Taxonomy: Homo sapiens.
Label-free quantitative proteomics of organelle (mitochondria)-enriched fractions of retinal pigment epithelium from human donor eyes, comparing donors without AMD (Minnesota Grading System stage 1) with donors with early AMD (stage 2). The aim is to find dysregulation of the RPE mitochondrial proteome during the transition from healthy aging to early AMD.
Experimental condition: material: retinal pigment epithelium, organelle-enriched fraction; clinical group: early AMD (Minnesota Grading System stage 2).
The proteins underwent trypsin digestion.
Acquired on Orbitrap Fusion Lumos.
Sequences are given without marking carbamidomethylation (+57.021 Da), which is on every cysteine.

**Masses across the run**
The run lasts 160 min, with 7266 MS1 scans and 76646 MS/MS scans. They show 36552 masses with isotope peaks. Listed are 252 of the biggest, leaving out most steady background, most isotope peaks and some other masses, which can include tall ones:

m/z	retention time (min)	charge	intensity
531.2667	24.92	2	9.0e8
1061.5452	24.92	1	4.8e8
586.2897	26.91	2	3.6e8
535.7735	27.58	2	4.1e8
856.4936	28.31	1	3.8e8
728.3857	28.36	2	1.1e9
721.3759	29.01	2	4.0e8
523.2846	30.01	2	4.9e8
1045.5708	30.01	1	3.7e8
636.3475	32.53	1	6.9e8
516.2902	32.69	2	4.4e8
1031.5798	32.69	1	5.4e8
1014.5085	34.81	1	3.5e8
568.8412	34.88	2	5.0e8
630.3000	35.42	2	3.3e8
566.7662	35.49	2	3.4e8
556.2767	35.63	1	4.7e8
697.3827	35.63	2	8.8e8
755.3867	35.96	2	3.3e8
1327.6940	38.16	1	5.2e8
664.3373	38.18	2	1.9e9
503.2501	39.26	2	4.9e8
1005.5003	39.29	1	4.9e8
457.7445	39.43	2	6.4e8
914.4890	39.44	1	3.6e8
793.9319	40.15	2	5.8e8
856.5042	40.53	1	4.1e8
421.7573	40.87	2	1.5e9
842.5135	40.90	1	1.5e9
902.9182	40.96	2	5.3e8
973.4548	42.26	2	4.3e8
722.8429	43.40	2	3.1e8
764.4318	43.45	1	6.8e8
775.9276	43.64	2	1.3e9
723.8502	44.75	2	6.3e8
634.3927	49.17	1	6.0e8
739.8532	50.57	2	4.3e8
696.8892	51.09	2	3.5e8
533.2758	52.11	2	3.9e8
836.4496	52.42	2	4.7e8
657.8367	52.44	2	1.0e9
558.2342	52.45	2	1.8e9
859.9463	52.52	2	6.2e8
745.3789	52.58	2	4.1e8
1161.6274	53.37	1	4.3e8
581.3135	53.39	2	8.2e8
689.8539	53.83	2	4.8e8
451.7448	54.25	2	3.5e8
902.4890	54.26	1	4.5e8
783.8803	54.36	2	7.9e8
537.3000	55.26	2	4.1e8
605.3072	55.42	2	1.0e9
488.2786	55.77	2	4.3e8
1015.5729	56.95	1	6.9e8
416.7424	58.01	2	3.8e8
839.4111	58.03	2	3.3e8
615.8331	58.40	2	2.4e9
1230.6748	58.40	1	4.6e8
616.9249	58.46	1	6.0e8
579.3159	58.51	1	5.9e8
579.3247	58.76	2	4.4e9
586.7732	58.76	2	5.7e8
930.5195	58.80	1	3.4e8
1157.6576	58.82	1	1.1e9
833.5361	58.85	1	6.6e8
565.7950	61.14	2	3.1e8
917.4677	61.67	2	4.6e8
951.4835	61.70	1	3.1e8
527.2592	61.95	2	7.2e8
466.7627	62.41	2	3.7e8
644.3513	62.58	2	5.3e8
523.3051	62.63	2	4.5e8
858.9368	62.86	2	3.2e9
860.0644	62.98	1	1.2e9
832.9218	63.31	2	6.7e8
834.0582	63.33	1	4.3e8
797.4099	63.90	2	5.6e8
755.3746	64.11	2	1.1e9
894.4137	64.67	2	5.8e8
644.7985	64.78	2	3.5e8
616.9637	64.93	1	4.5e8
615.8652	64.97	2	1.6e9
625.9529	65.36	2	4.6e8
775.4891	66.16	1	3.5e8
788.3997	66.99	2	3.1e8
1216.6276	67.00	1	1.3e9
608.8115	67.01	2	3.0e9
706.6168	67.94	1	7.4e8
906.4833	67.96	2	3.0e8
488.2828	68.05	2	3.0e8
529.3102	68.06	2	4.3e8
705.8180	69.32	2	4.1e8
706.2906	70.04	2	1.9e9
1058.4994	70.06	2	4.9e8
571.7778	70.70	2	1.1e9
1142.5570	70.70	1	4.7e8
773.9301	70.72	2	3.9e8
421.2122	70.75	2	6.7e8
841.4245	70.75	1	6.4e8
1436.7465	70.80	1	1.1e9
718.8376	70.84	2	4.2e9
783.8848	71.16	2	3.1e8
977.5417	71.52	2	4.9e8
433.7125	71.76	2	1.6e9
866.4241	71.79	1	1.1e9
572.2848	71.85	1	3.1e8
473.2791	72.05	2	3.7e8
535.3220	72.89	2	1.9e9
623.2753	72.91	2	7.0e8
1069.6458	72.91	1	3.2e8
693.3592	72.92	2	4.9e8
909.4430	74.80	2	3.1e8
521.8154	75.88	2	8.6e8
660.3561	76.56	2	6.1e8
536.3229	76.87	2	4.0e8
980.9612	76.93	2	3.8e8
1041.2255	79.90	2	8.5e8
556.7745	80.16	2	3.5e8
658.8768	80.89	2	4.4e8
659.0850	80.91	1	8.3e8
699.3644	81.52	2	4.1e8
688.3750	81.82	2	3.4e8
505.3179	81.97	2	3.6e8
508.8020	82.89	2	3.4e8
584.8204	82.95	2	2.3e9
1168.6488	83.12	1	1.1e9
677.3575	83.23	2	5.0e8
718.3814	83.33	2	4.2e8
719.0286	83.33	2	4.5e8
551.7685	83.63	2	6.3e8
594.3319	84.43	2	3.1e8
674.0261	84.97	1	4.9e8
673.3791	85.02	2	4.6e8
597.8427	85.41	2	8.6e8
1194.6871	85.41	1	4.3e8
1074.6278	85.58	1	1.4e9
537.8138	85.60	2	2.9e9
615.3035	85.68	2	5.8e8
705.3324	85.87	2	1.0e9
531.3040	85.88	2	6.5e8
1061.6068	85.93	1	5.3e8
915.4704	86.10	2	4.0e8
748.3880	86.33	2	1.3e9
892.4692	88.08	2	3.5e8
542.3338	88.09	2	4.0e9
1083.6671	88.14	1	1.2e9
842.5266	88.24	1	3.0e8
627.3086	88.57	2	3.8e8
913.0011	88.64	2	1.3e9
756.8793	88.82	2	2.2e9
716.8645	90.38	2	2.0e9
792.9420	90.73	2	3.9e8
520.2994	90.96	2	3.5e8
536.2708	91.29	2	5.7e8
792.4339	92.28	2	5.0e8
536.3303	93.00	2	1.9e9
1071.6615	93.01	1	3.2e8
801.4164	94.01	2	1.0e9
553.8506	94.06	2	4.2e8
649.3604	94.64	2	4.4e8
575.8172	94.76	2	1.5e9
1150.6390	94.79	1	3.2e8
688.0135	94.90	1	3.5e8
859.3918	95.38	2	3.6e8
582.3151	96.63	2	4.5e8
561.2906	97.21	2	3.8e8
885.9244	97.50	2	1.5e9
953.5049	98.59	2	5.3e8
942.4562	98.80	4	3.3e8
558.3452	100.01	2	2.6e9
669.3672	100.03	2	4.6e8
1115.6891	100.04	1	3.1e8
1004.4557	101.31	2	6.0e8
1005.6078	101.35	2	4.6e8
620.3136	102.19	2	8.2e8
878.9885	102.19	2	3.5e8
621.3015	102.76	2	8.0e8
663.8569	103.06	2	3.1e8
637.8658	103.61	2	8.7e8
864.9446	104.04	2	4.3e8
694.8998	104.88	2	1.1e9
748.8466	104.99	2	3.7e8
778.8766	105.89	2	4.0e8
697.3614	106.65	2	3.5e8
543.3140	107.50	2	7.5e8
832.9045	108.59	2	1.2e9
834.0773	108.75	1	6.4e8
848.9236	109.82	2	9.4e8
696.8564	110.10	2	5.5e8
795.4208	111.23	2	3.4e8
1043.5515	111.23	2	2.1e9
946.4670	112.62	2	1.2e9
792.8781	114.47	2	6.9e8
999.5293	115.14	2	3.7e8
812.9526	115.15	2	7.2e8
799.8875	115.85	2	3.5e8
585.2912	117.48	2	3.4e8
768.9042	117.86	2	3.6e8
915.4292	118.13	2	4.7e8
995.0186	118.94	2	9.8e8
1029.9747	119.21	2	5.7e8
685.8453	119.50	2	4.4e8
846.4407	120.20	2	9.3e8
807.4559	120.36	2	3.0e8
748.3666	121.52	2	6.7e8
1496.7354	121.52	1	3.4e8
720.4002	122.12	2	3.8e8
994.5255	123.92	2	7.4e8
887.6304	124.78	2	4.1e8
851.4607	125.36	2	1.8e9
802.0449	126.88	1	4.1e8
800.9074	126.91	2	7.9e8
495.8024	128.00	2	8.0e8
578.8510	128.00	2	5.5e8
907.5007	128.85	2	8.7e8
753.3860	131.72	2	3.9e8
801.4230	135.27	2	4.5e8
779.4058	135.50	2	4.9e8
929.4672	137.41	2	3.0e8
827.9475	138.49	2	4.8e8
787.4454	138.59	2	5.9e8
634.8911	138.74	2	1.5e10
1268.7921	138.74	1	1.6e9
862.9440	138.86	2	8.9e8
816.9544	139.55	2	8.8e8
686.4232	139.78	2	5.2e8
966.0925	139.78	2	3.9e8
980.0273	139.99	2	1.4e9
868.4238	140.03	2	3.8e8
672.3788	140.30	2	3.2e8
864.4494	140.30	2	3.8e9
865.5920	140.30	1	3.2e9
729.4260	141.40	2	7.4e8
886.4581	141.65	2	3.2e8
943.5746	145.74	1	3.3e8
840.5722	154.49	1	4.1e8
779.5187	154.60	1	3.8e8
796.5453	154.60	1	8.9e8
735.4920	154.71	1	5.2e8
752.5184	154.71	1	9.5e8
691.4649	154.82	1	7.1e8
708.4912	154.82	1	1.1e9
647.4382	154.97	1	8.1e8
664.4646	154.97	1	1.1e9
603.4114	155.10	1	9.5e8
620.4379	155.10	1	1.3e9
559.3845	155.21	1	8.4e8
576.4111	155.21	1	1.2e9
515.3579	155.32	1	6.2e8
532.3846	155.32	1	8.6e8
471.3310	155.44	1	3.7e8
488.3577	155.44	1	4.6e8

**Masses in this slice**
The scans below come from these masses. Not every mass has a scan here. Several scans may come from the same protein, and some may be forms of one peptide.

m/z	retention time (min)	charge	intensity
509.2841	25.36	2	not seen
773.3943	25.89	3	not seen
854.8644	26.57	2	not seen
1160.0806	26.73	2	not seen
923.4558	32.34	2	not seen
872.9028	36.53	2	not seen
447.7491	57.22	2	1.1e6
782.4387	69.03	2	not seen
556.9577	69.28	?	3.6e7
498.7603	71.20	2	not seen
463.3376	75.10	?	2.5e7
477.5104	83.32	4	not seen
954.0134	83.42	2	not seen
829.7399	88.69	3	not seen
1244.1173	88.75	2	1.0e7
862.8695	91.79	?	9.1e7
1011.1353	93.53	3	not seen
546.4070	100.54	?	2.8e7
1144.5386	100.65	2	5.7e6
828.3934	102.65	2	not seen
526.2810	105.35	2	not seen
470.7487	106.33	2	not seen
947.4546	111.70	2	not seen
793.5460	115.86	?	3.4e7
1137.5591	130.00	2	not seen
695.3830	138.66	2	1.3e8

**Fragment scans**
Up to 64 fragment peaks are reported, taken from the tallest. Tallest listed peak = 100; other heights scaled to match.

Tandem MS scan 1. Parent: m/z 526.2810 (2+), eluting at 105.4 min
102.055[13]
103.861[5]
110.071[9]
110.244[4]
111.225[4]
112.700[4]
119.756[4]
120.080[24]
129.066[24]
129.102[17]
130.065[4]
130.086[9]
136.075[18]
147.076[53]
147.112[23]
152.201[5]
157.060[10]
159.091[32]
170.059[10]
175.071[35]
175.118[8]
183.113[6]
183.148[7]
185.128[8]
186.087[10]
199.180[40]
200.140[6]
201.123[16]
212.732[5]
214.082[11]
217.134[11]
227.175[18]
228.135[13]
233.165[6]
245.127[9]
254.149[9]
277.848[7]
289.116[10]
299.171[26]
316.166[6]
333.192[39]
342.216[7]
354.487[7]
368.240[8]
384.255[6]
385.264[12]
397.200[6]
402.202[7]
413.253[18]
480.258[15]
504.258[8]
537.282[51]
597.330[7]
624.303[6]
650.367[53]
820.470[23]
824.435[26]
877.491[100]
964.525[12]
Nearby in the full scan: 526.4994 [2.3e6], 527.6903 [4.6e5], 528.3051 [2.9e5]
Sequence: SSGGLLGFWK (confidence 0.99)
Protein: Pleckstrin homology domain-containing family O member 2 (PLEKHO2, Q8TD55)
Peak annotations: 147.112 (y1+) | 333.192 (y2+) | 480.258 (y3+) | 537.282 (y4+) | 650.367 (y5+) | 820.470 (y7+) | 877.491 (y8+) | 964.525 (y9+) | 175.071 (b2+) | 289.116 (b4+) | 402.202 (b5+) | 129.102 (y1-H2O+) | 130.086 (y1-NH3+) | 316.166 (y2-NH3+) | 157.060 (b2-H2O+) | 214.082 (b3-H2O+) | 147.076 (a2+) | 199.180 (int(LL-CO)) | 227.175 (int(LL)) | 228.135 (int(GGL)) | 504.258 (int(LGFW)) | 120.080 (imm. F) | 159.091 (imm. W)

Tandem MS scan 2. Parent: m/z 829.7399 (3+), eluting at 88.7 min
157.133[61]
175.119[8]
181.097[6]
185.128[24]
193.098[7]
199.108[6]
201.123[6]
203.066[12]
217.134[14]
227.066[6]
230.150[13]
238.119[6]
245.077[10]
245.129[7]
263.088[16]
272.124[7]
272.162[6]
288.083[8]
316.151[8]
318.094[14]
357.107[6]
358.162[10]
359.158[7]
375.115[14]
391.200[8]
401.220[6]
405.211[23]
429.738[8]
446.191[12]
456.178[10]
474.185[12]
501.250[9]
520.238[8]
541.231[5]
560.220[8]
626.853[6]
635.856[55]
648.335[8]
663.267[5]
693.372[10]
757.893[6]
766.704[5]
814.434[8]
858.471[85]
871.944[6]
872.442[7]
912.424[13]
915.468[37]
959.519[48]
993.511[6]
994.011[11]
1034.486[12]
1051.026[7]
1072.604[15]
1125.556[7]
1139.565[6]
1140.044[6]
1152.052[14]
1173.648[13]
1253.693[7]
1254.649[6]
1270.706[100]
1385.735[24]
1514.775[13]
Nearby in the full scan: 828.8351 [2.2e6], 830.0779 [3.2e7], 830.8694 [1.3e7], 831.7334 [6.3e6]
Sequence: ALSDDGVSDLEDPTLTPLKDTER (confidence 0.99)
Protein: Gasdermin-E (GSDME, O60443)
Peak annotations: 175.119 (y1+) | 405.211 (y3+) | 520.238 (y4+) | 648.335 (y5+) | 858.471 (y7+) | 429.738 (y7++) | 959.519 (y8+) | 1072.604 (y9+) | 1173.648 (y10+) | 1270.706 (y11+) | 635.856 (y11++) | 1385.735 (y12+) | 693.372 (y12++) | 1514.775 (y13+) | 757.893 (y13++) | 814.434 (y14++) | 871.944 (y15++) | 915.468 (y16++) | 993.511 (y18++) | 1051.026 (y19++) | 1152.052 (y21++) | 185.128 (b2+) | 272.162 (b3+) | 626.853 (y11-H2O++) | 541.231 (b6-H2O+) | 157.133 (a2+) | 181.097 (int(PT-H2O)) | 199.108 (int(PT)) | 201.123 (int(LS)) | 203.066 (int(SD)) | 227.066 (int(ED-H2O)) | 245.077 (int(ED)) | 272.124 (int(DGV)) | 288.083 (int(DDG)) | 316.151 (int(LSD)) | 318.094 (int(SDD)) | 358.162 (int(DLE)) | 359.158 (int(DGVS)) | 375.115 (int(SDDG)) | 872.442 (y15++ M+1) | 994.011 (y18++ M+1)

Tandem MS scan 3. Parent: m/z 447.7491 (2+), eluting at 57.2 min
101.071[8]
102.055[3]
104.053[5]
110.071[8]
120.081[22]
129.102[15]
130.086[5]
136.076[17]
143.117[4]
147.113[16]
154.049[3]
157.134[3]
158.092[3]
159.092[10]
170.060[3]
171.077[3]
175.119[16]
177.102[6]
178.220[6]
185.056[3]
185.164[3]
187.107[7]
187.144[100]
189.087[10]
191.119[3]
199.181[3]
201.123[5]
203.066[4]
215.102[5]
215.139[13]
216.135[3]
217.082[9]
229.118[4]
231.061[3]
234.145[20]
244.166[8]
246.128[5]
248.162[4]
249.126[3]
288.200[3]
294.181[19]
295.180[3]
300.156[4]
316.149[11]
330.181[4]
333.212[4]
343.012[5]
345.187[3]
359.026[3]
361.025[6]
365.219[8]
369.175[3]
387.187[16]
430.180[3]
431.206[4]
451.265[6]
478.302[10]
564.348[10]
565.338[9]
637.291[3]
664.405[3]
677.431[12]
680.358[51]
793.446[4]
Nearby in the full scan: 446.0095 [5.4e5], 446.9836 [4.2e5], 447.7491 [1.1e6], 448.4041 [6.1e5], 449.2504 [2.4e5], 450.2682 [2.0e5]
Sequence: TLSDIAFK (confidence 0.99)
Protein: Guanine nucleotide exchange factor DBS (MCF2L, O15068)
Peak annotations: 147.113 (y1+) | 294.181 (y2+) | 365.219 (y3+) | 478.302 (y4+) | 680.358 (y6+) | 793.446 (y7+) | 215.139 (b2+) | 129.102 (y1-H2O+) | 130.086 (y1-NH3+) | 187.144 (a2+) | 185.056 (int(SD-H2O)) | 201.123 (int(LS)) | 203.066 (int(SD)) | 229.118 (int(DI)) | 300.156 (int(DIA)) | 316.149 (int(LSD)) | 387.187 (int(SDIA)) | 120.081 (imm. F)

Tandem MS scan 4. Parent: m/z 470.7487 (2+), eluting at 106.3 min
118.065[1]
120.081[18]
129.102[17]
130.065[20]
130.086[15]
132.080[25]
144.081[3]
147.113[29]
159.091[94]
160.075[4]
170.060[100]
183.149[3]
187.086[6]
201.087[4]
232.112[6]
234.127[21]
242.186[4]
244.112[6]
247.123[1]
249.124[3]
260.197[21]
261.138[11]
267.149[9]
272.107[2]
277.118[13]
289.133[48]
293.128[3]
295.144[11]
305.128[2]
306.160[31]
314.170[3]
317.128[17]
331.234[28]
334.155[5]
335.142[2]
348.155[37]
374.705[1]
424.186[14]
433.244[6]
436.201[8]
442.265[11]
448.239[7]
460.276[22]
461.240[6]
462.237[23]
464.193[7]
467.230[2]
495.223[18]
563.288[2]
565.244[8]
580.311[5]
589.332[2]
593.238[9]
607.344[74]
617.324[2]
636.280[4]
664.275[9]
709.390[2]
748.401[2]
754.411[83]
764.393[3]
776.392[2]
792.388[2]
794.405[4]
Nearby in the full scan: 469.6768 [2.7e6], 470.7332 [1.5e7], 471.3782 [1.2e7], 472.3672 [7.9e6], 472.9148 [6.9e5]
Sequence: WFFEALK (confidence 0.99)
Protein: TLC domain-containing protein 4 (TLCD4, Q96MV1)
Peak annotations: 147.113 (y1+) | 260.197 (y2+) | 331.234 (y3+) | 460.276 (y4+) | 607.344 (y5+) | 754.411 (y6+) | 334.155 (b2+) | 129.102 (y1-H2O+) | 130.086 (y1-NH3+) | 242.186 (y2-H2O+) | 442.265 (y4-H2O+) | 589.332 (y5-H2O+) | 306.160 (a2+) | 462.237 (precursor-NH3++) | 201.087 (int(EA)) | 249.124 (int(FE-CO)) | 267.149 (int(FF-CO)) | 277.118 (int(FE)) | 295.144 (int(FF)) | 314.170 (int(EAL)) | 348.155 (int(FEA)) | 424.186 (int(FFE)) | 461.240 (int(FEAL)) | 495.223 (int(FFEA)) | 120.081 (imm. F) | 159.091 (imm. W)

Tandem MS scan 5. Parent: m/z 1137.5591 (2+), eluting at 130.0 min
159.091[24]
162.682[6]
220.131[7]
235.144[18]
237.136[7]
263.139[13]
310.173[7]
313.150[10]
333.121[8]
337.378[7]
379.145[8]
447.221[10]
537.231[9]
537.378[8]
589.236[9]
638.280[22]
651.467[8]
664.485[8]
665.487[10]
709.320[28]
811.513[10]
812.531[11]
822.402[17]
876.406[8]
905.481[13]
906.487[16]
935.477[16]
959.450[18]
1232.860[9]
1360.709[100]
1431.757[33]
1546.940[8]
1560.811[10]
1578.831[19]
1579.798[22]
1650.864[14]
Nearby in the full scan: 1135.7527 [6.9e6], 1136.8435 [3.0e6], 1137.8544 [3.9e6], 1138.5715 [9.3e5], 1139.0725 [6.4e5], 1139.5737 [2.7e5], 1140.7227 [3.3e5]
Sequence: YVTTCAFAPNTLLLATGSMDK (confidence 0.90)
Protein: WD repeat, SAM and U-box domain-containing protein 1 (WDSUB1, Q8N9V3)
Peak annotations: 537.231 (y5+) | 638.280 (y6+) | 709.320 (y7+) | 822.402 (y8+) | 935.477 (y9+) | 1360.709 (y13+) | 1431.757 (y14+) | 1578.831 (y15+) | 263.139 (b2+) | 1560.811 (y15-H2O+) | 447.221 (b4-H2O+) | 235.144 (a2+) | 313.150 (int(PNT)) | 333.121 (int(TCA)) | 379.145 (int(CAF))

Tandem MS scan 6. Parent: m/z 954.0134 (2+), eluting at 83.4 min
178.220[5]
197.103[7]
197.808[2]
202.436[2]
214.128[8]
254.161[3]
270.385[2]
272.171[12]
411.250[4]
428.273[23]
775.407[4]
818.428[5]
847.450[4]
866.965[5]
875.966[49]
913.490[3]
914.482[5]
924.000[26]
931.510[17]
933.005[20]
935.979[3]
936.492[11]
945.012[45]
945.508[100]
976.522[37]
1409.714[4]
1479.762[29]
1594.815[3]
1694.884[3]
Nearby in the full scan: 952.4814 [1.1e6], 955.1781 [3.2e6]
Sequence: GRPGLPSPVDFLAGDRPR (confidence 0.90)
Protein: Receptor for retinol uptake STRA6 (STRA6, Q9BX79)
Peak annotations: 272.171 (y2+) | 428.273 (y3+) | 931.510 (y8+) | 847.450 (y16++) | 214.128 (b2+) | 976.522 (b10+) | 1479.762 (b15+) | 818.428 (b16++) | 866.965 (b17++) | 254.161 (y2-H2O+) | 411.250 (y3-NH3+) | 913.490 (y8-H2O+) | 914.482 (y8-NH3+) | 1409.714 (y13-NH3+) | 197.103 (b2-NH3+) | 945.012 (precursor-H2O++) | 945.508 (precursor-NH3++)

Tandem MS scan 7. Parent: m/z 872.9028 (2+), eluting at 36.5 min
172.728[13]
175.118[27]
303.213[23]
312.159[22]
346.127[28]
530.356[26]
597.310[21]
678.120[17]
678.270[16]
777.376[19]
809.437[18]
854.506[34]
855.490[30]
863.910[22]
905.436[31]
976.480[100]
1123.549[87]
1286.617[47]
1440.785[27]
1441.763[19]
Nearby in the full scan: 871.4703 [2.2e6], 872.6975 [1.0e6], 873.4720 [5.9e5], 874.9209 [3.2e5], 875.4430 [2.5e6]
Sequence: ISEEYFAQTDEEKR (confidence 0.99)
Protein: High affinity cAMP-specific and IBMX-insensitive 3',5'-cyclic phosphodiesterase 8B (PDE8B, O95263)
Peak annotations: 175.118 (y1+) | 303.213 (y2+) | 777.376 (y6+) | 905.436 (y7+) | 976.480 (y8+) | 1123.549 (y9+) | 1286.617 (y10+) | 312.159 (b3-H2O+) | 863.910 (precursor-H2O++) | 346.127 (int(SEE))

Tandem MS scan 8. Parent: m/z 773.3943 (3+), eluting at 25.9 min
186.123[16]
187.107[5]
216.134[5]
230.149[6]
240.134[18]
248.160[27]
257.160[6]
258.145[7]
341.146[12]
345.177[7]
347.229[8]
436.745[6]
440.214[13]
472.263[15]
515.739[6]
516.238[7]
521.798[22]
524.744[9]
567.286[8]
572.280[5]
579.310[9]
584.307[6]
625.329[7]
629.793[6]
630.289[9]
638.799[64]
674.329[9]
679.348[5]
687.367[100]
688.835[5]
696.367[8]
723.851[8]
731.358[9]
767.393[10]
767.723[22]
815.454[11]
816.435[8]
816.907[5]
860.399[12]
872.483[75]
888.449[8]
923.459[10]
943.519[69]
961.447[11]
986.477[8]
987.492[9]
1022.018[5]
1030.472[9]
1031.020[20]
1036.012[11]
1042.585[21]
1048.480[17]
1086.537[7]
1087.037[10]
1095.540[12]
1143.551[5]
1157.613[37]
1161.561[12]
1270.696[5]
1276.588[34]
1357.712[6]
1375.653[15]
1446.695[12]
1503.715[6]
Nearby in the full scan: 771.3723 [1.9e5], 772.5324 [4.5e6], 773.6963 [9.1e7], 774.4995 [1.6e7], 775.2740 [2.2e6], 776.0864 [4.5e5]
Sequence: KESKEEETSIDVAGKPNEVTK (confidence 0.99)
Protein: Monocarboxylate transporter 1 (SLC16A1, P53985)
Peak annotations: 248.160 (y2+) | 347.229 (y3+) | 687.367 (y6+) | 815.454 (y7+) | 872.483 (y8+) | 436.745 (y8++) | 943.519 (y9+) | 472.263 (y9++) | 1042.585 (y10+) | 521.798 (y10++) | 1157.613 (y11+) | 579.310 (y11++) | 1270.696 (y12+) | 923.459 (y17++) | 1031.020 (y19++) | 1095.540 (y20++) | 258.145 (b2+) | 345.177 (b3+) | 731.358 (b6+) | 860.399 (b7+) | 961.447 (b8+) | 1048.480 (b9+) | 524.744 (b9++) | 1161.561 (b10+) | 1276.588 (b11+) | 638.799 (b11++) | 1375.653 (b12+) | 1446.695 (b13+) | 723.851 (b13++) | 1503.715 (b14+) | 986.477 (b18++) | 1036.012 (b19++) | 1086.537 (b20++) | 1022.018 (y19-H2O++) | 1087.037 (y20-NH3++) | 240.134 (b2-H2O+) | 584.307 (b5-H2O+) | 1030.472 (b9-H2O+) | 515.739 (b9-H2O++) | 1143.551 (b10-H2O+) | 572.280 (b10-H2O++) | 629.793 (b11-H2O++) | 630.289 (b11-NH3++) | 230.149 (a2+) | 767.393 (precursor-H2O+++) | 767.723 (precursor-NH3+++) | 186.123 (int(GK)) | 216.134 (int(SK)) | 257.160 (int(AGK)) | 341.146 (int(PNE)) | 440.214 (int(PNEV)) | 516.238 (b9-H2O++ M+1)

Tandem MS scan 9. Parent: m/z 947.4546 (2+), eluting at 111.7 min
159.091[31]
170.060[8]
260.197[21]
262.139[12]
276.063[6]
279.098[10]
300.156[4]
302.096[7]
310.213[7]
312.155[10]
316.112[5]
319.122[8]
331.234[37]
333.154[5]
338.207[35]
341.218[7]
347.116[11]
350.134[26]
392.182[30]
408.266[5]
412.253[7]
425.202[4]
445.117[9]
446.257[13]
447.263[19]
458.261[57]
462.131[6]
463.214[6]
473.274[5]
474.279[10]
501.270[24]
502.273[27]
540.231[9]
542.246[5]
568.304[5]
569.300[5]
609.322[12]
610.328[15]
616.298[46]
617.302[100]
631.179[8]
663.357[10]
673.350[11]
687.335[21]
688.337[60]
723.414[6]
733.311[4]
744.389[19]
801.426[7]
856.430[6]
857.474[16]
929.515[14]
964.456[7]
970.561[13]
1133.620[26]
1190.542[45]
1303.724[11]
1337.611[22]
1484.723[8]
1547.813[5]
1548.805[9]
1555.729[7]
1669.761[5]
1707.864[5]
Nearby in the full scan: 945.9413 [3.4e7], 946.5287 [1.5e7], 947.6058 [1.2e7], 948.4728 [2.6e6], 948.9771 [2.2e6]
Sequence: WCDEGIYLLASQPVDK (confidence 0.99)
Protein: Guanine nucleotide exchange factor DBS (MCF2L, O15068)
Peak annotations: 262.139 (y2+) | 458.261 (y4+) | 673.350 (y6+) | 744.389 (y7+) | 857.474 (y8+) | 970.561 (y9+) | 1133.620 (y10+) | 1303.724 (y12+) | 347.116 (b2+) | 568.304 (y5-H2O+) | 569.300 (y5-NH3+) | 319.122 (a2+) | 300.156 (int(EGI)) | 302.096 (int(DEG)) | 312.155 (int(PVD)) | 447.263 (int(GIYL)) | 462.131 (int(CDEG)) | 159.091 (imm. W)

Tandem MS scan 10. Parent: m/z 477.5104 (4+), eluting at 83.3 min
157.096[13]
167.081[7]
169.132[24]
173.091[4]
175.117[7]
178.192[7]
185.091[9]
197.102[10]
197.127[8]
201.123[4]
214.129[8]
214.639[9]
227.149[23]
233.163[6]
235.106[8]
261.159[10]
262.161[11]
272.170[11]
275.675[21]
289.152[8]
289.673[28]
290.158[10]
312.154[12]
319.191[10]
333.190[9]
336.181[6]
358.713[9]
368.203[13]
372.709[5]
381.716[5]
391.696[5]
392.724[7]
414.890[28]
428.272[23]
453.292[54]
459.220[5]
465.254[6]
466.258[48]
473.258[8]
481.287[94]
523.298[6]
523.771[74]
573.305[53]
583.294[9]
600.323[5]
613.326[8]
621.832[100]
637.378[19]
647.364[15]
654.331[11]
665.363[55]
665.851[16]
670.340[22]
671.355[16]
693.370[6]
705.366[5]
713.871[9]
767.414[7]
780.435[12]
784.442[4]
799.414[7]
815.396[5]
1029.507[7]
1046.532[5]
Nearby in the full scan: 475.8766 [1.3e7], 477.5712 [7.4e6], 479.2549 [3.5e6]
Same neutral mass as scan 6, at another charge and at about the same time. Recurring here: scan 6's b2+, y2+ and y3+.
Sequence: GRPGLPSPVDFLAGDRPR (confidence 0.99)
Protein: Receptor for retinol uptake STRA6 (STRA6, Q9BX79)
Peak annotations: 175.117 (y1+) | 272.170 (y2+) | 428.272 (y3+) | 214.639 (y3++) | 600.323 (y5+) | 671.355 (y6+) | 336.181 (y6++) | 784.442 (y7+) | 392.724 (y7++) | 466.258 (y8++) | 1046.532 (y9+) | 523.771 (y9++) | 573.305 (y10++) | 621.832 (y11++) | 414.890 (y11+++) | 713.871 (y13++) | 214.129 (b2+) | 368.203 (b4+) | 481.287 (b5+) | 289.673 (b6++) | 665.363 (b7+) | 333.190 (b7++) | 381.716 (b8++) | 583.294 (y5-NH3+) | 654.331 (y6-NH3+) | 767.414 (y7-NH3+) | 1029.507 (y9-NH3+) | 705.366 (y13-NH3++) | 197.102 (b2-NH3+) | 647.364 (b7-H2O+) | 372.709 (b8-H2O++) | 453.292 (a5+) | 637.378 (a7+) | 473.258 (precursor-NH3++++) | 157.096 (int(PS-CO)) | 167.081 (int(PS-H2O)) | 169.132 (int(PV-CO)) | 185.091 (int(PS)) | 197.127 (int(PV)) | 233.163 (int(FL-CO)) | 261.159 (int(FL)) | 312.154 (int(PVD)) | 459.220 (int(PVDF))

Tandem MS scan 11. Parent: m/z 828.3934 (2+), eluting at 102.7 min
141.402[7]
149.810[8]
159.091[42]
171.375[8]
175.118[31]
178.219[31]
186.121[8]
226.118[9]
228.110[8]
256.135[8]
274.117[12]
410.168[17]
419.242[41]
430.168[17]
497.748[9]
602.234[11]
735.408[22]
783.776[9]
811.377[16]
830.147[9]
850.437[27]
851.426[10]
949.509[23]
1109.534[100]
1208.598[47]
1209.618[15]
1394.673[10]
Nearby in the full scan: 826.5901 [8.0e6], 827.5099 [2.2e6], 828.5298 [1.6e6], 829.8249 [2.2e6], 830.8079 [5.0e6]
Sequence: SSSWVCVDNSVIFR (confidence 0.99)
Protein: Tectonic-3 (TCTN3, Q6NUS6)
Peak annotations: 175.118 (y1+) | 735.408 (y6+) | 850.437 (y7+) | 949.509 (y8+) | 1109.534 (y9+) | 1208.598 (y10+) | 1394.673 (y11+) | 430.168 (b4-H2O+) | 274.117 (int(SW)) | 159.091 (imm. W)

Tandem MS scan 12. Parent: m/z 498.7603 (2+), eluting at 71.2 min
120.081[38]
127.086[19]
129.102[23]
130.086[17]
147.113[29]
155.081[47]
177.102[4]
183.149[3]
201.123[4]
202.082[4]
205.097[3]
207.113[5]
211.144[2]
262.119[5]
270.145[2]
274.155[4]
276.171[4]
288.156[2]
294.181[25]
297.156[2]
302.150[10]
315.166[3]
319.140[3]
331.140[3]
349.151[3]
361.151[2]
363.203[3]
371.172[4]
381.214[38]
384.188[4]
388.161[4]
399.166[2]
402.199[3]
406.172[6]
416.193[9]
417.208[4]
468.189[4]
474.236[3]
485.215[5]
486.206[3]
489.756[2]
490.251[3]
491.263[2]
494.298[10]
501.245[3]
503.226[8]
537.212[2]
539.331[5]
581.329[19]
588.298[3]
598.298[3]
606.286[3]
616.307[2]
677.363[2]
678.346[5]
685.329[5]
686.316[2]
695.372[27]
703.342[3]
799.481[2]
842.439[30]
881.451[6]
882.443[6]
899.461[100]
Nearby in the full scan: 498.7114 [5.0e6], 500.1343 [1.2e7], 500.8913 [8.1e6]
Sequence: PGFNSLSFK (confidence 0.99)
Protein: TLC domain-containing protein 4 (TLCD4, Q96MV1)
Peak annotations: 147.113 (y1+) | 294.181 (y2+) | 381.214 (y3+) | 494.298 (y4+) | 581.329 (y5+) | 695.372 (y6+) | 842.439 (y7+) | 899.461 (y8+) | 155.081 (b2+) | 302.150 (b3+) | 416.193 (b4+) | 503.226 (b5+) | 616.307 (b6+) | 703.342 (b7+) | 129.102 (y1-H2O+) | 130.086 (y1-NH3+) | 276.171 (y2-H2O+) | 363.203 (y3-H2O+) | 677.363 (y6-H2O+) | 678.346 (y6-NH3+) | 881.451 (y8-H2O+) | 882.443 (y8-NH3+) | 399.166 (b4-NH3+) | 485.215 (b5-H2O+) | 598.298 (b6-H2O+) | 685.329 (b7-H2O+) | 686.316 (b7-NH3+) | 127.086 (a2+) | 274.155 (a3+) | 489.756 (precursor-H2O++) | 490.251 (precursor-NH3++) | 177.102 (int(GF-CO)) | 201.123 (int(SL)) | 202.082 (int(NS)) | 205.097 (int(GF)) | 262.119 (int(FN)) | 270.145 (int(SLS-H2O)) | 288.156 (int(SLS)) | 297.156 (int(NSL-H2O)) | 315.166 (int(NSL)) | 319.140 (int(GFN)) | 331.140 (int(FNS-H2O)) | 349.151 (int(FNS)) | 402.199 (int(NSLS)) | 406.172 (int(GFNS)) | 120.081 (imm. F)

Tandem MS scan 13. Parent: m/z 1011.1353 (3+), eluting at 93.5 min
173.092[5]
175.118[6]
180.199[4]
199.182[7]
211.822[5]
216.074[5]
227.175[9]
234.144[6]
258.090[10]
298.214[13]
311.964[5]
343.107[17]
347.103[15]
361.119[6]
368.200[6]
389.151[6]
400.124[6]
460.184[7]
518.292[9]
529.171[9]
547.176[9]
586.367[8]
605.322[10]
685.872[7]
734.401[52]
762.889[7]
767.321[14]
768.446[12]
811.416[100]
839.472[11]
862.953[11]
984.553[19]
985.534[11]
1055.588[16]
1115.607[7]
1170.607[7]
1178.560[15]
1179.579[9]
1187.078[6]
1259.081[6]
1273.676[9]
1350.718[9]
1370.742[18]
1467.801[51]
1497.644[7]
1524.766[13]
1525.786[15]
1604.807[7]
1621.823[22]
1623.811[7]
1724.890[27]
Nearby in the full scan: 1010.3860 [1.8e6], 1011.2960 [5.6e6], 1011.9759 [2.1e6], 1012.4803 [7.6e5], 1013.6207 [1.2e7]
Sequence: EACGELTGTVCEPCPPGTYIAHLNGLSK (confidence 0.90)
Protein: Tumor necrosis factor receptor superfamily member 14 (TNFRSF14, Q92956)
Peak annotations: 234.144 (y2+) | 518.292 (y5+) | 768.446 (y7+) | 839.472 (y8+) | 1115.607 (y10+) | 1273.676 (y12+) | 1370.742 (y13+) | 685.872 (y13++) | 1467.801 (y14+) | 734.401 (y14++) | 1724.890 (y16+) | 862.953 (y16++) | 361.119 (b3+) | 547.176 (b5+) | 343.107 (b3-H2O+) | 400.124 (b4-H2O+) | 529.171 (b5-H2O+) | 173.092 (a2+) | 258.090 (int(PC)) | 347.103 (int(CGE)) | 389.151 (int(VCE)) | 460.184 (int(CGEL))
Likely co-fragmented peptide: ILATPPQEDAPSVDIANIR (2+), giving 175.118 (y1+) | 227.175 (b2+) | 298.214 (b3+) | 586.367 (y5+) | 1055.588 (y10+) | 1170.607 (y11+) | 1524.766 (y14+) | 1621.823 (y15+)

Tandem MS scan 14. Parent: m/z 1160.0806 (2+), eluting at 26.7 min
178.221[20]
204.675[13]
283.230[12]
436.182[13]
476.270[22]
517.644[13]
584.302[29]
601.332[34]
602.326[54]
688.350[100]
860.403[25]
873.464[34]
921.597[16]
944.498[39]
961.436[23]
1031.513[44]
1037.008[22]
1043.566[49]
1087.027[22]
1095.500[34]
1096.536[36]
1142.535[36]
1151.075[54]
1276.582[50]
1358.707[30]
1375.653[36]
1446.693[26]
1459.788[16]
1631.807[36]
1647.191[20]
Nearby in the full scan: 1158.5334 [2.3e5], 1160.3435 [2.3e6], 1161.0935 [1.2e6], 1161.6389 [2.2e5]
Compared with scan 8, this peptide measures about 0.99 Da heavier. Recurring here: scan 8's b7+, b8+, b11+, b12+ and b13+. Shifted by that mass, divided by the ion's charge: that scan's b20++ to 1087.027, y6+ to 688.350, y8+ to 873.464, y9+ to 944.498, y10+ to 1043.566.
Sequence: KESKEEETSIDVAGKPN(+0.98)EVTK (confidence 0.98)
Protein: Monocarboxylate transporter 1 (SLC16A1, P53985)
Peak annotations: 476.270 (y4+) | 688.350 (y6+) | 873.464 (y8+) | 944.498 (y9+) | 1043.566 (y10+) | 1358.707 (y13+) | 1031.513 (y19++) | 860.403 (b7+) | 961.436 (b8+) | 1276.582 (b11+) | 1375.653 (b12+) | 1446.693 (b13+) | 1631.807 (b15+) | 1087.027 (b20++) | 584.302 (b5-H2O+) | 1151.075 (precursor-H2O++)

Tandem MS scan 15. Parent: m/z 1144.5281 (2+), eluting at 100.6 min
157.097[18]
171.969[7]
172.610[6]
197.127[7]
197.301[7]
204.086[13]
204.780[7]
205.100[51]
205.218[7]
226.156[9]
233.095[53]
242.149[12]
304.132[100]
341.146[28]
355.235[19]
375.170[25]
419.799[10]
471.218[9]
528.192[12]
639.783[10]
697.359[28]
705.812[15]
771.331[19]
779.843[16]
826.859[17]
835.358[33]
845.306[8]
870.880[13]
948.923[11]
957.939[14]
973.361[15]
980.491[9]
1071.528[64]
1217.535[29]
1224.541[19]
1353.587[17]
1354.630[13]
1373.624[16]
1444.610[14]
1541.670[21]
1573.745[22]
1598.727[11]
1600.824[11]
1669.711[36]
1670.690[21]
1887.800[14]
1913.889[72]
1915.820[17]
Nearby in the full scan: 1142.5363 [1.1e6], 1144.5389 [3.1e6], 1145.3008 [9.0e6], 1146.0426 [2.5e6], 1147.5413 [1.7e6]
Sequence: TMAAPQDSLRPGEEDEGMQLL (confidence 0.90)
Protein: Receptor for retinol uptake STRA6 (STRA6, Q9BX79)
Peak annotations: 1217.535 (y11+) | 1373.624 (y12+) | 1573.745 (y14+) | 1913.889 (y17+) | 233.095 (b2+) | 304.132 (b3+) | 375.170 (b4+) | 1071.528 (b10+) | 1354.630 (b13+) | 1598.727 (b15+) | 1915.820 (b18+) | 355.235 (y3-H2O+) | 948.923 (y17-NH3++) | 205.100 (a2+) | 242.149 (int(QL)) | 341.146 (int(PQD)) | 528.192 (int(PGEED)) | 697.359 (int(PQDSLR))

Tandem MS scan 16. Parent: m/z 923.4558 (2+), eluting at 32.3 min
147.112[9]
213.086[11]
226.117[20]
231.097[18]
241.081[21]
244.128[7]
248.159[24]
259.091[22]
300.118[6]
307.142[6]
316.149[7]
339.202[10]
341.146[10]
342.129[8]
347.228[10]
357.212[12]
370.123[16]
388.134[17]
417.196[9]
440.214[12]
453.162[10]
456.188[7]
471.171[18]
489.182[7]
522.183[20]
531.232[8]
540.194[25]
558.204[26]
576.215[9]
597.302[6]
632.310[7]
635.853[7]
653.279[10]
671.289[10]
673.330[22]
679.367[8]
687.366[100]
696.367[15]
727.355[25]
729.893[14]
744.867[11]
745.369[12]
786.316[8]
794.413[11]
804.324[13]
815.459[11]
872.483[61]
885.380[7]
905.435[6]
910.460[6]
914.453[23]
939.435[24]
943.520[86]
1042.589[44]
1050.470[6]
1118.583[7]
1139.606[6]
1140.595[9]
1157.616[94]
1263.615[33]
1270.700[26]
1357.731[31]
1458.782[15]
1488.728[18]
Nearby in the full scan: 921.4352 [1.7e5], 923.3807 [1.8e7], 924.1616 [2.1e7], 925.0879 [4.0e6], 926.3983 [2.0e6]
Against scan 8, this peptide measures about 472.26 Da lighter. Recurring here: scan 8's y3+, y6+, y7+, y8+, y9+, y10+, y11+ and y12+. Shifted by that mass: that scan's b6+ to 259.091 (b2+ here), b7+ to 388.134 (b3+ here), b8+ to 489.182 (b4+ here), b9+ to 576.215 (b5+ here), b11+ to 804.324 (b7+ here).
Sequence: EEETSIDVAGKPNEVTK (confidence 0.99)
Protein: Monocarboxylate transporter 1 (SLC16A1, P53985)
Peak annotations: 147.112 (y1+) | 248.159 (y2+) | 347.228 (y3+) | 687.366 (y6+) | 815.459 (y7+) | 872.483 (y8+) | 943.520 (y9+) | 1042.589 (y10+) | 1157.616 (y11+) | 1270.700 (y12+) | 635.853 (y12++) | 1357.731 (y13+) | 679.367 (y13++) | 1458.782 (y14+) | 729.893 (y14++) | 794.413 (y15++) | 259.091 (b2+) | 388.134 (b3+) | 489.182 (b4+) | 576.215 (b5+) | 804.324 (b7+) | 1139.606 (y11-H2O+) | 1140.595 (y11-NH3+) | 241.081 (b2-H2O+) | 370.123 (b3-H2O+) | 471.171 (b4-H2O+) | 558.204 (b5-H2O+) | 671.289 (b6-H2O+) | 786.316 (b7-H2O+) | 885.380 (b8-H2O+) | 231.097 (a2+) | 914.453 (precursor-H2O++) | 316.149 (int(SID)) | 341.146 (int(PNE)) | 417.196 (int(TSID)) | 440.214 (int(PNEV))

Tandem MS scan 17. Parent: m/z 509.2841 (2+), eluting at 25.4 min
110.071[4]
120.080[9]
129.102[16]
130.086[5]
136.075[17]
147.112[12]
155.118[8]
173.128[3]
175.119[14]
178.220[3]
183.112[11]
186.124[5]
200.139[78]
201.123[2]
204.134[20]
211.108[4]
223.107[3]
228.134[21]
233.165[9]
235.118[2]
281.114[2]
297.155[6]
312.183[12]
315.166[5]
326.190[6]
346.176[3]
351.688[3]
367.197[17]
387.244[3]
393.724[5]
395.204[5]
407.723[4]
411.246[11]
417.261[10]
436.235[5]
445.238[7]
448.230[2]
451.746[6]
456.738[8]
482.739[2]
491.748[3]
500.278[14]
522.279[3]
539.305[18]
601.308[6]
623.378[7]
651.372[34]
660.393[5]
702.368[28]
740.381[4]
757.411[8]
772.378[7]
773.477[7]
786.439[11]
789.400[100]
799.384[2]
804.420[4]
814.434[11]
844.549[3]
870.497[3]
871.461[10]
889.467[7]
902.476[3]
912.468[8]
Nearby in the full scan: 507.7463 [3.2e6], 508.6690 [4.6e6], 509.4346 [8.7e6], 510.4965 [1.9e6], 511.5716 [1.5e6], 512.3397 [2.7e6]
Sequence: FLRPHYGK (confidence 0.99)
Protein: 26S proteasome non-ATPase regulatory subunit 2 (PSMD2, Q13200)
Peak annotations: 147.112 (y1+) | 204.134 (y2+) | 367.197 (y3+) | 601.308 (y5+) | 757.411 (y6+) | 870.497 (y7+) | 417.261 (b3+) | 651.372 (b5+) | 326.190 (b5++) | 814.434 (b6+) | 407.723 (b6++) | 871.461 (b7+) | 436.235 (b7++) | 129.102 (y1-H2O+) | 130.086 (y1-NH3+) | 186.124 (y2-H2O+) | 740.381 (y6-NH3+) | 233.165 (a2+) | 623.378 (a5+) | 786.439 (a6+) | 500.278 (precursor-H2O++) | 110.071 (imm. H) | 120.080 (imm. F) | 136.075 (imm. Y)
Likely co-fragmented peptide: NLSYQVHR (2+), giving 175.119 (y1+) | 228.134 (b2+) | 315.166 (b3+) | 411.246 (y3+) | 539.305 (y4+) | 702.368 (y5+) | 789.400 (y6+)

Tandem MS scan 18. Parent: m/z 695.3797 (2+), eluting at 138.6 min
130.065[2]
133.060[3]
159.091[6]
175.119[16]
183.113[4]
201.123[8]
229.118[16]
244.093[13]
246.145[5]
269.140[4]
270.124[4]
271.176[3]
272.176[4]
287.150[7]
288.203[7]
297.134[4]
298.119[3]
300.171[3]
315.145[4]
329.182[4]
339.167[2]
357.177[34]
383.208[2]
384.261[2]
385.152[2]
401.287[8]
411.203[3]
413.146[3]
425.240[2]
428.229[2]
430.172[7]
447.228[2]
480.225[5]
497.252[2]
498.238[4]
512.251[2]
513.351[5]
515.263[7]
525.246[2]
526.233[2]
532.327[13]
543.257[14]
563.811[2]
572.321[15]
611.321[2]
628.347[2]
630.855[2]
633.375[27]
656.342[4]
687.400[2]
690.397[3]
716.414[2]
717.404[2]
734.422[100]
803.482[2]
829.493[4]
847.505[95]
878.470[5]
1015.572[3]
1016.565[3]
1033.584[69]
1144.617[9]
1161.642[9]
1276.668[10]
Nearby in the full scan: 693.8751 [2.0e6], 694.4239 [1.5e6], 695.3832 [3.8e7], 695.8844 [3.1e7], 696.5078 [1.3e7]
Sequence: LDQWLTTMLLR (confidence 0.99)
Protein: Alpha-soluble NSF attachment protein (NAPA, P54920) (or a close relative)
Peak annotations: 175.119 (y1+) | 288.203 (y2+) | 401.287 (y3+) | 532.327 (y4+) | 633.375 (y5+) | 734.422 (y6+) | 847.505 (y7+) | 1033.584 (y8+) | 1161.642 (y9+) | 1276.668 (y10+) | 229.118 (b2+) | 357.177 (b3+) | 543.257 (b4+) | 656.342 (b5+) | 271.176 (y2-NH3+) | 384.261 (y3-NH3+) | 716.414 (y6-H2O+) | 829.493 (y7-H2O+) | 1015.572 (y8-H2O+) | 1016.565 (y8-NH3+) | 1144.617 (y9-NH3+) | 572.321 (y9-H2O++) | 339.167 (b3-H2O+) | 525.246 (b4-H2O+) | 526.233 (b4-NH3+) | 201.123 (a2+) | 329.182 (a3+) | 515.263 (a4+) | 628.347 (a5+) | 244.093 (int(DQ)) | 272.176 (int(WL-CO)) | 287.150 (int(QW-CO)) | 300.171 (int(WL)) | 315.145 (int(QW)) | 428.229 (int(QWL)) | 430.172 (int(DQW)) | 447.228 (int(LTTM)) | 159.091 (imm. W)

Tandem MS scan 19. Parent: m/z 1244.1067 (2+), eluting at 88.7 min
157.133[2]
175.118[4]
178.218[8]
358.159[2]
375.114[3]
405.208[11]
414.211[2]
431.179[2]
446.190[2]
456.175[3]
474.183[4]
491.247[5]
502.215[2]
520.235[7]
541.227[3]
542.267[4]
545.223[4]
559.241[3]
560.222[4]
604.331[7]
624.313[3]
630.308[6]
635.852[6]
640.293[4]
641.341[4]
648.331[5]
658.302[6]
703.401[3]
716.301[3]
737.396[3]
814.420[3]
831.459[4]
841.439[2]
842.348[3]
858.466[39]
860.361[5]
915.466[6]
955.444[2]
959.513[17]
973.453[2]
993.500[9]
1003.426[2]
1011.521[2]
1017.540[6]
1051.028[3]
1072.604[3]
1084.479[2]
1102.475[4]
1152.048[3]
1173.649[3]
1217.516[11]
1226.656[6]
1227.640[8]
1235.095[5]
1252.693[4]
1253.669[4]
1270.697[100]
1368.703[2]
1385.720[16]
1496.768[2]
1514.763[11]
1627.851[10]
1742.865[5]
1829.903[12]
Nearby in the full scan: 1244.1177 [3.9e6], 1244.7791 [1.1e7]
Same neutral mass as scan 2, at another charge and at about the same time. Recurring here: scan 2's y11++, y12+, y13+, y14++, y16++, y18++, y19++ and y21++.
Sequence: ALSDDGVSDLEDPTLTPLKDTER (confidence 0.99)
Protein: Gasdermin-E (GSDME, O60443)
Peak annotations: 175.118 (y1+) | 405.208 (y3+) | 520.235 (y4+) | 648.331 (y5+) | 858.466 (y7+) | 959.513 (y8+) | 1072.604 (y9+) | 1173.649 (y10+) | 1270.697 (y11+) | 635.852 (y11++) | 1385.720 (y12+) | 1514.763 (y13+) | 1627.851 (y14+) | 814.420 (y14++) | 1742.865 (y15+) | 1829.903 (y16+) | 915.466 (y16++) | 993.500 (y18++) | 1051.028 (y19++) | 1152.048 (y21++) | 502.215 (b5+) | 559.241 (b6+) | 658.302 (b7+) | 860.361 (b9+) | 973.453 (b10+) | 1102.475 (b11+) | 1217.516 (b12+) | 841.439 (y7-NH3+) | 1252.693 (y11-H2O+) | 1253.669 (y11-NH3+) | 1368.703 (y12-NH3+) | 1496.768 (y13-H2O+) | 541.227 (b6-H2O+) | 640.293 (b7-H2O+) | 842.348 (b9-H2O+) | 955.444 (b10-H2O+) | 1084.479 (b11-H2O+) | 157.133 (a2+) | 630.308 (a7+) | 1235.095 (precursor-H2O++) | 358.159 (int(DLE)) | 375.114 (int(SDDG)) | 431.179 (int(LSDD))

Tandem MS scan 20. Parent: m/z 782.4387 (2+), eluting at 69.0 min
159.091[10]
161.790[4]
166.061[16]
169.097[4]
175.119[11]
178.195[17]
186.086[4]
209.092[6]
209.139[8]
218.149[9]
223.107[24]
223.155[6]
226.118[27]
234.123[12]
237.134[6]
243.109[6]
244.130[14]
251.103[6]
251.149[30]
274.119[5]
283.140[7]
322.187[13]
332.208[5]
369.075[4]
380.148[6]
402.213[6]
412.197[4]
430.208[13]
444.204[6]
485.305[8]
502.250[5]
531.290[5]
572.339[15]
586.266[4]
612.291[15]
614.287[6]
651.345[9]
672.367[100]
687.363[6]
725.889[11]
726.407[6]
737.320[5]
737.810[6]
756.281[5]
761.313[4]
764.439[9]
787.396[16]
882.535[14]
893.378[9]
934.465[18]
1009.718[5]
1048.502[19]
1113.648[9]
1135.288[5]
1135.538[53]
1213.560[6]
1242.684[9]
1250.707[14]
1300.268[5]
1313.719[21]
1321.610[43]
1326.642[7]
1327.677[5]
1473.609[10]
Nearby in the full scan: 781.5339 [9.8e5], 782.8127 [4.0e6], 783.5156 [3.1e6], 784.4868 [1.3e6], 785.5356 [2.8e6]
Sequence: IHAESLLLDSPAVAK (confidence 0.99)
Protein: Oxysterol-binding protein-related protein 3 (OSBPL3, Q9H4L5)
Peak annotations: 218.149 (y2+) | 485.305 (y5+) | 572.339 (y6+) | 687.363 (y7+) | 1113.648 (y11+) | 1242.684 (y12+) | 1313.719 (y13+) | 725.889 (y14++) | 251.149 (b2+) | 322.187 (b3+) | 651.345 (b6+) | 531.290 (b10-H2O++) | 223.155 (a2+)
Likely co-fragmented peptide: DKWSNFDPTGLER (2+), giving 175.119 (y1+) | 244.130 (b2+) | 430.208 (b3+) | 672.367 (y6+) | 787.396 (y7+) | 893.378 (b7+) | 934.465 (y8+) | 1048.502 (y9+) | 1135.538 (y10+) | 1321.610 (y11+)

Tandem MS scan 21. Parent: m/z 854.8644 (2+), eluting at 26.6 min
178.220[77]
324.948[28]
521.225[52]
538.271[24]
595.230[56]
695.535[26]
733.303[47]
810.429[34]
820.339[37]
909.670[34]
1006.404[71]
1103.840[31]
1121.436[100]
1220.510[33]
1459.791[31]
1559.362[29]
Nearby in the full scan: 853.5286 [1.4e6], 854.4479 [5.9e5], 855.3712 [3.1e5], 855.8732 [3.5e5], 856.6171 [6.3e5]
Sequence: SSINSVDGESPN(+0.98)GSSDR (confidence 0.90)
Protein: TBC1 domain family member 23 (TBC1D23, Q9NUY8)
Peak annotations: 521.225 (y5+) | 733.303 (y7+) | 820.339 (y8+) | 1006.404 (y10+) | 1121.436 (y11+) | 1220.510 (y12+)

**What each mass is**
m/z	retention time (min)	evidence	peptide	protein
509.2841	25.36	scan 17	FLRPHYGK	PSMD2
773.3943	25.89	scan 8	KESKEEETSIDVAGKPNEVTK	SLC16A1
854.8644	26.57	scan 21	SSINSVDGESPN(+0.98)GSSDR	TBC1D23
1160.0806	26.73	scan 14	KESKEEETSIDVAGKPN(+0.98)EVTK	SLC16A1
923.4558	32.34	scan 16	EEETSIDVAGKPNEVTK	SLC16A1
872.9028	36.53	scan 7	ISEEYFAQTDEEKR	PDE8B
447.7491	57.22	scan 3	TLSDIAFK	MCF2L
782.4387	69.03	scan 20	IHAESLLLDSPAVAK	OSBPL3
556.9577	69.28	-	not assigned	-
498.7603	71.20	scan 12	PGFNSLSFK	TLCD4
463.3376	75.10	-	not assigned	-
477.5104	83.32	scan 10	GRPGLPSPVDFLAGDRPR	STRA6
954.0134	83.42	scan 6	GRPGLPSPVDFLAGDRPR	STRA6
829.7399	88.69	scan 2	ALSDDGVSDLEDPTLTPLKDTER	GSDME
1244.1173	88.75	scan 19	ALSDDGVSDLEDPTLTPLKDTER	GSDME
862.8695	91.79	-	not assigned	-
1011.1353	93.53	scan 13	EACGELTGTVCEPCPPGTYIAHLNGLSK	TNFRSF14
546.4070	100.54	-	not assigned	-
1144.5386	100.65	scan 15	TMAAPQDSLRPGEEDEGMQLL	STRA6
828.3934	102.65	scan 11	SSSWVCVDNSVIFR	TCTN3
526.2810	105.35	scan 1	SSGGLLGFWK	PLEKHO2
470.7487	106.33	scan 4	WFFEALK	TLCD4
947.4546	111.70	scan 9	WCDEGIYLLASQPVDK	MCF2L
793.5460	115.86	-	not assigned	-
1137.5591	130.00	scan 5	YVTTCAFAPNTLLLATGSMDK	WDSUB1
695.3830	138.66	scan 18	LDQWLTTMLLR	NAPA (or a close relative)

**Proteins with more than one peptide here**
- Scans 3 and 9: 2 peptides of Guanine nucleotide exchange factor DBS (MCF2L, O15068). These scans cover residues 175-182 and 470-485 of its 1137 residues.
- Scans 4 and 12: 2 peptides of TLC domain-containing protein 4 (TLCD4, Q96MV1). These scans cover residues 36-44 and 159-165 of its 263 residues.
- Scans 6, 10 and 15: 2 peptides of Receptor for retinol uptake STRA6 (STRA6, Q9BX79). These scans cover residues 83-100 and 598-618 of its 667 residues.
- Scans 8, 14 and 16: 2 peptides of Monocarboxylate transporter 1 (SLC16A1, P53985). These scans cover residues 459-479 of its 500 residues.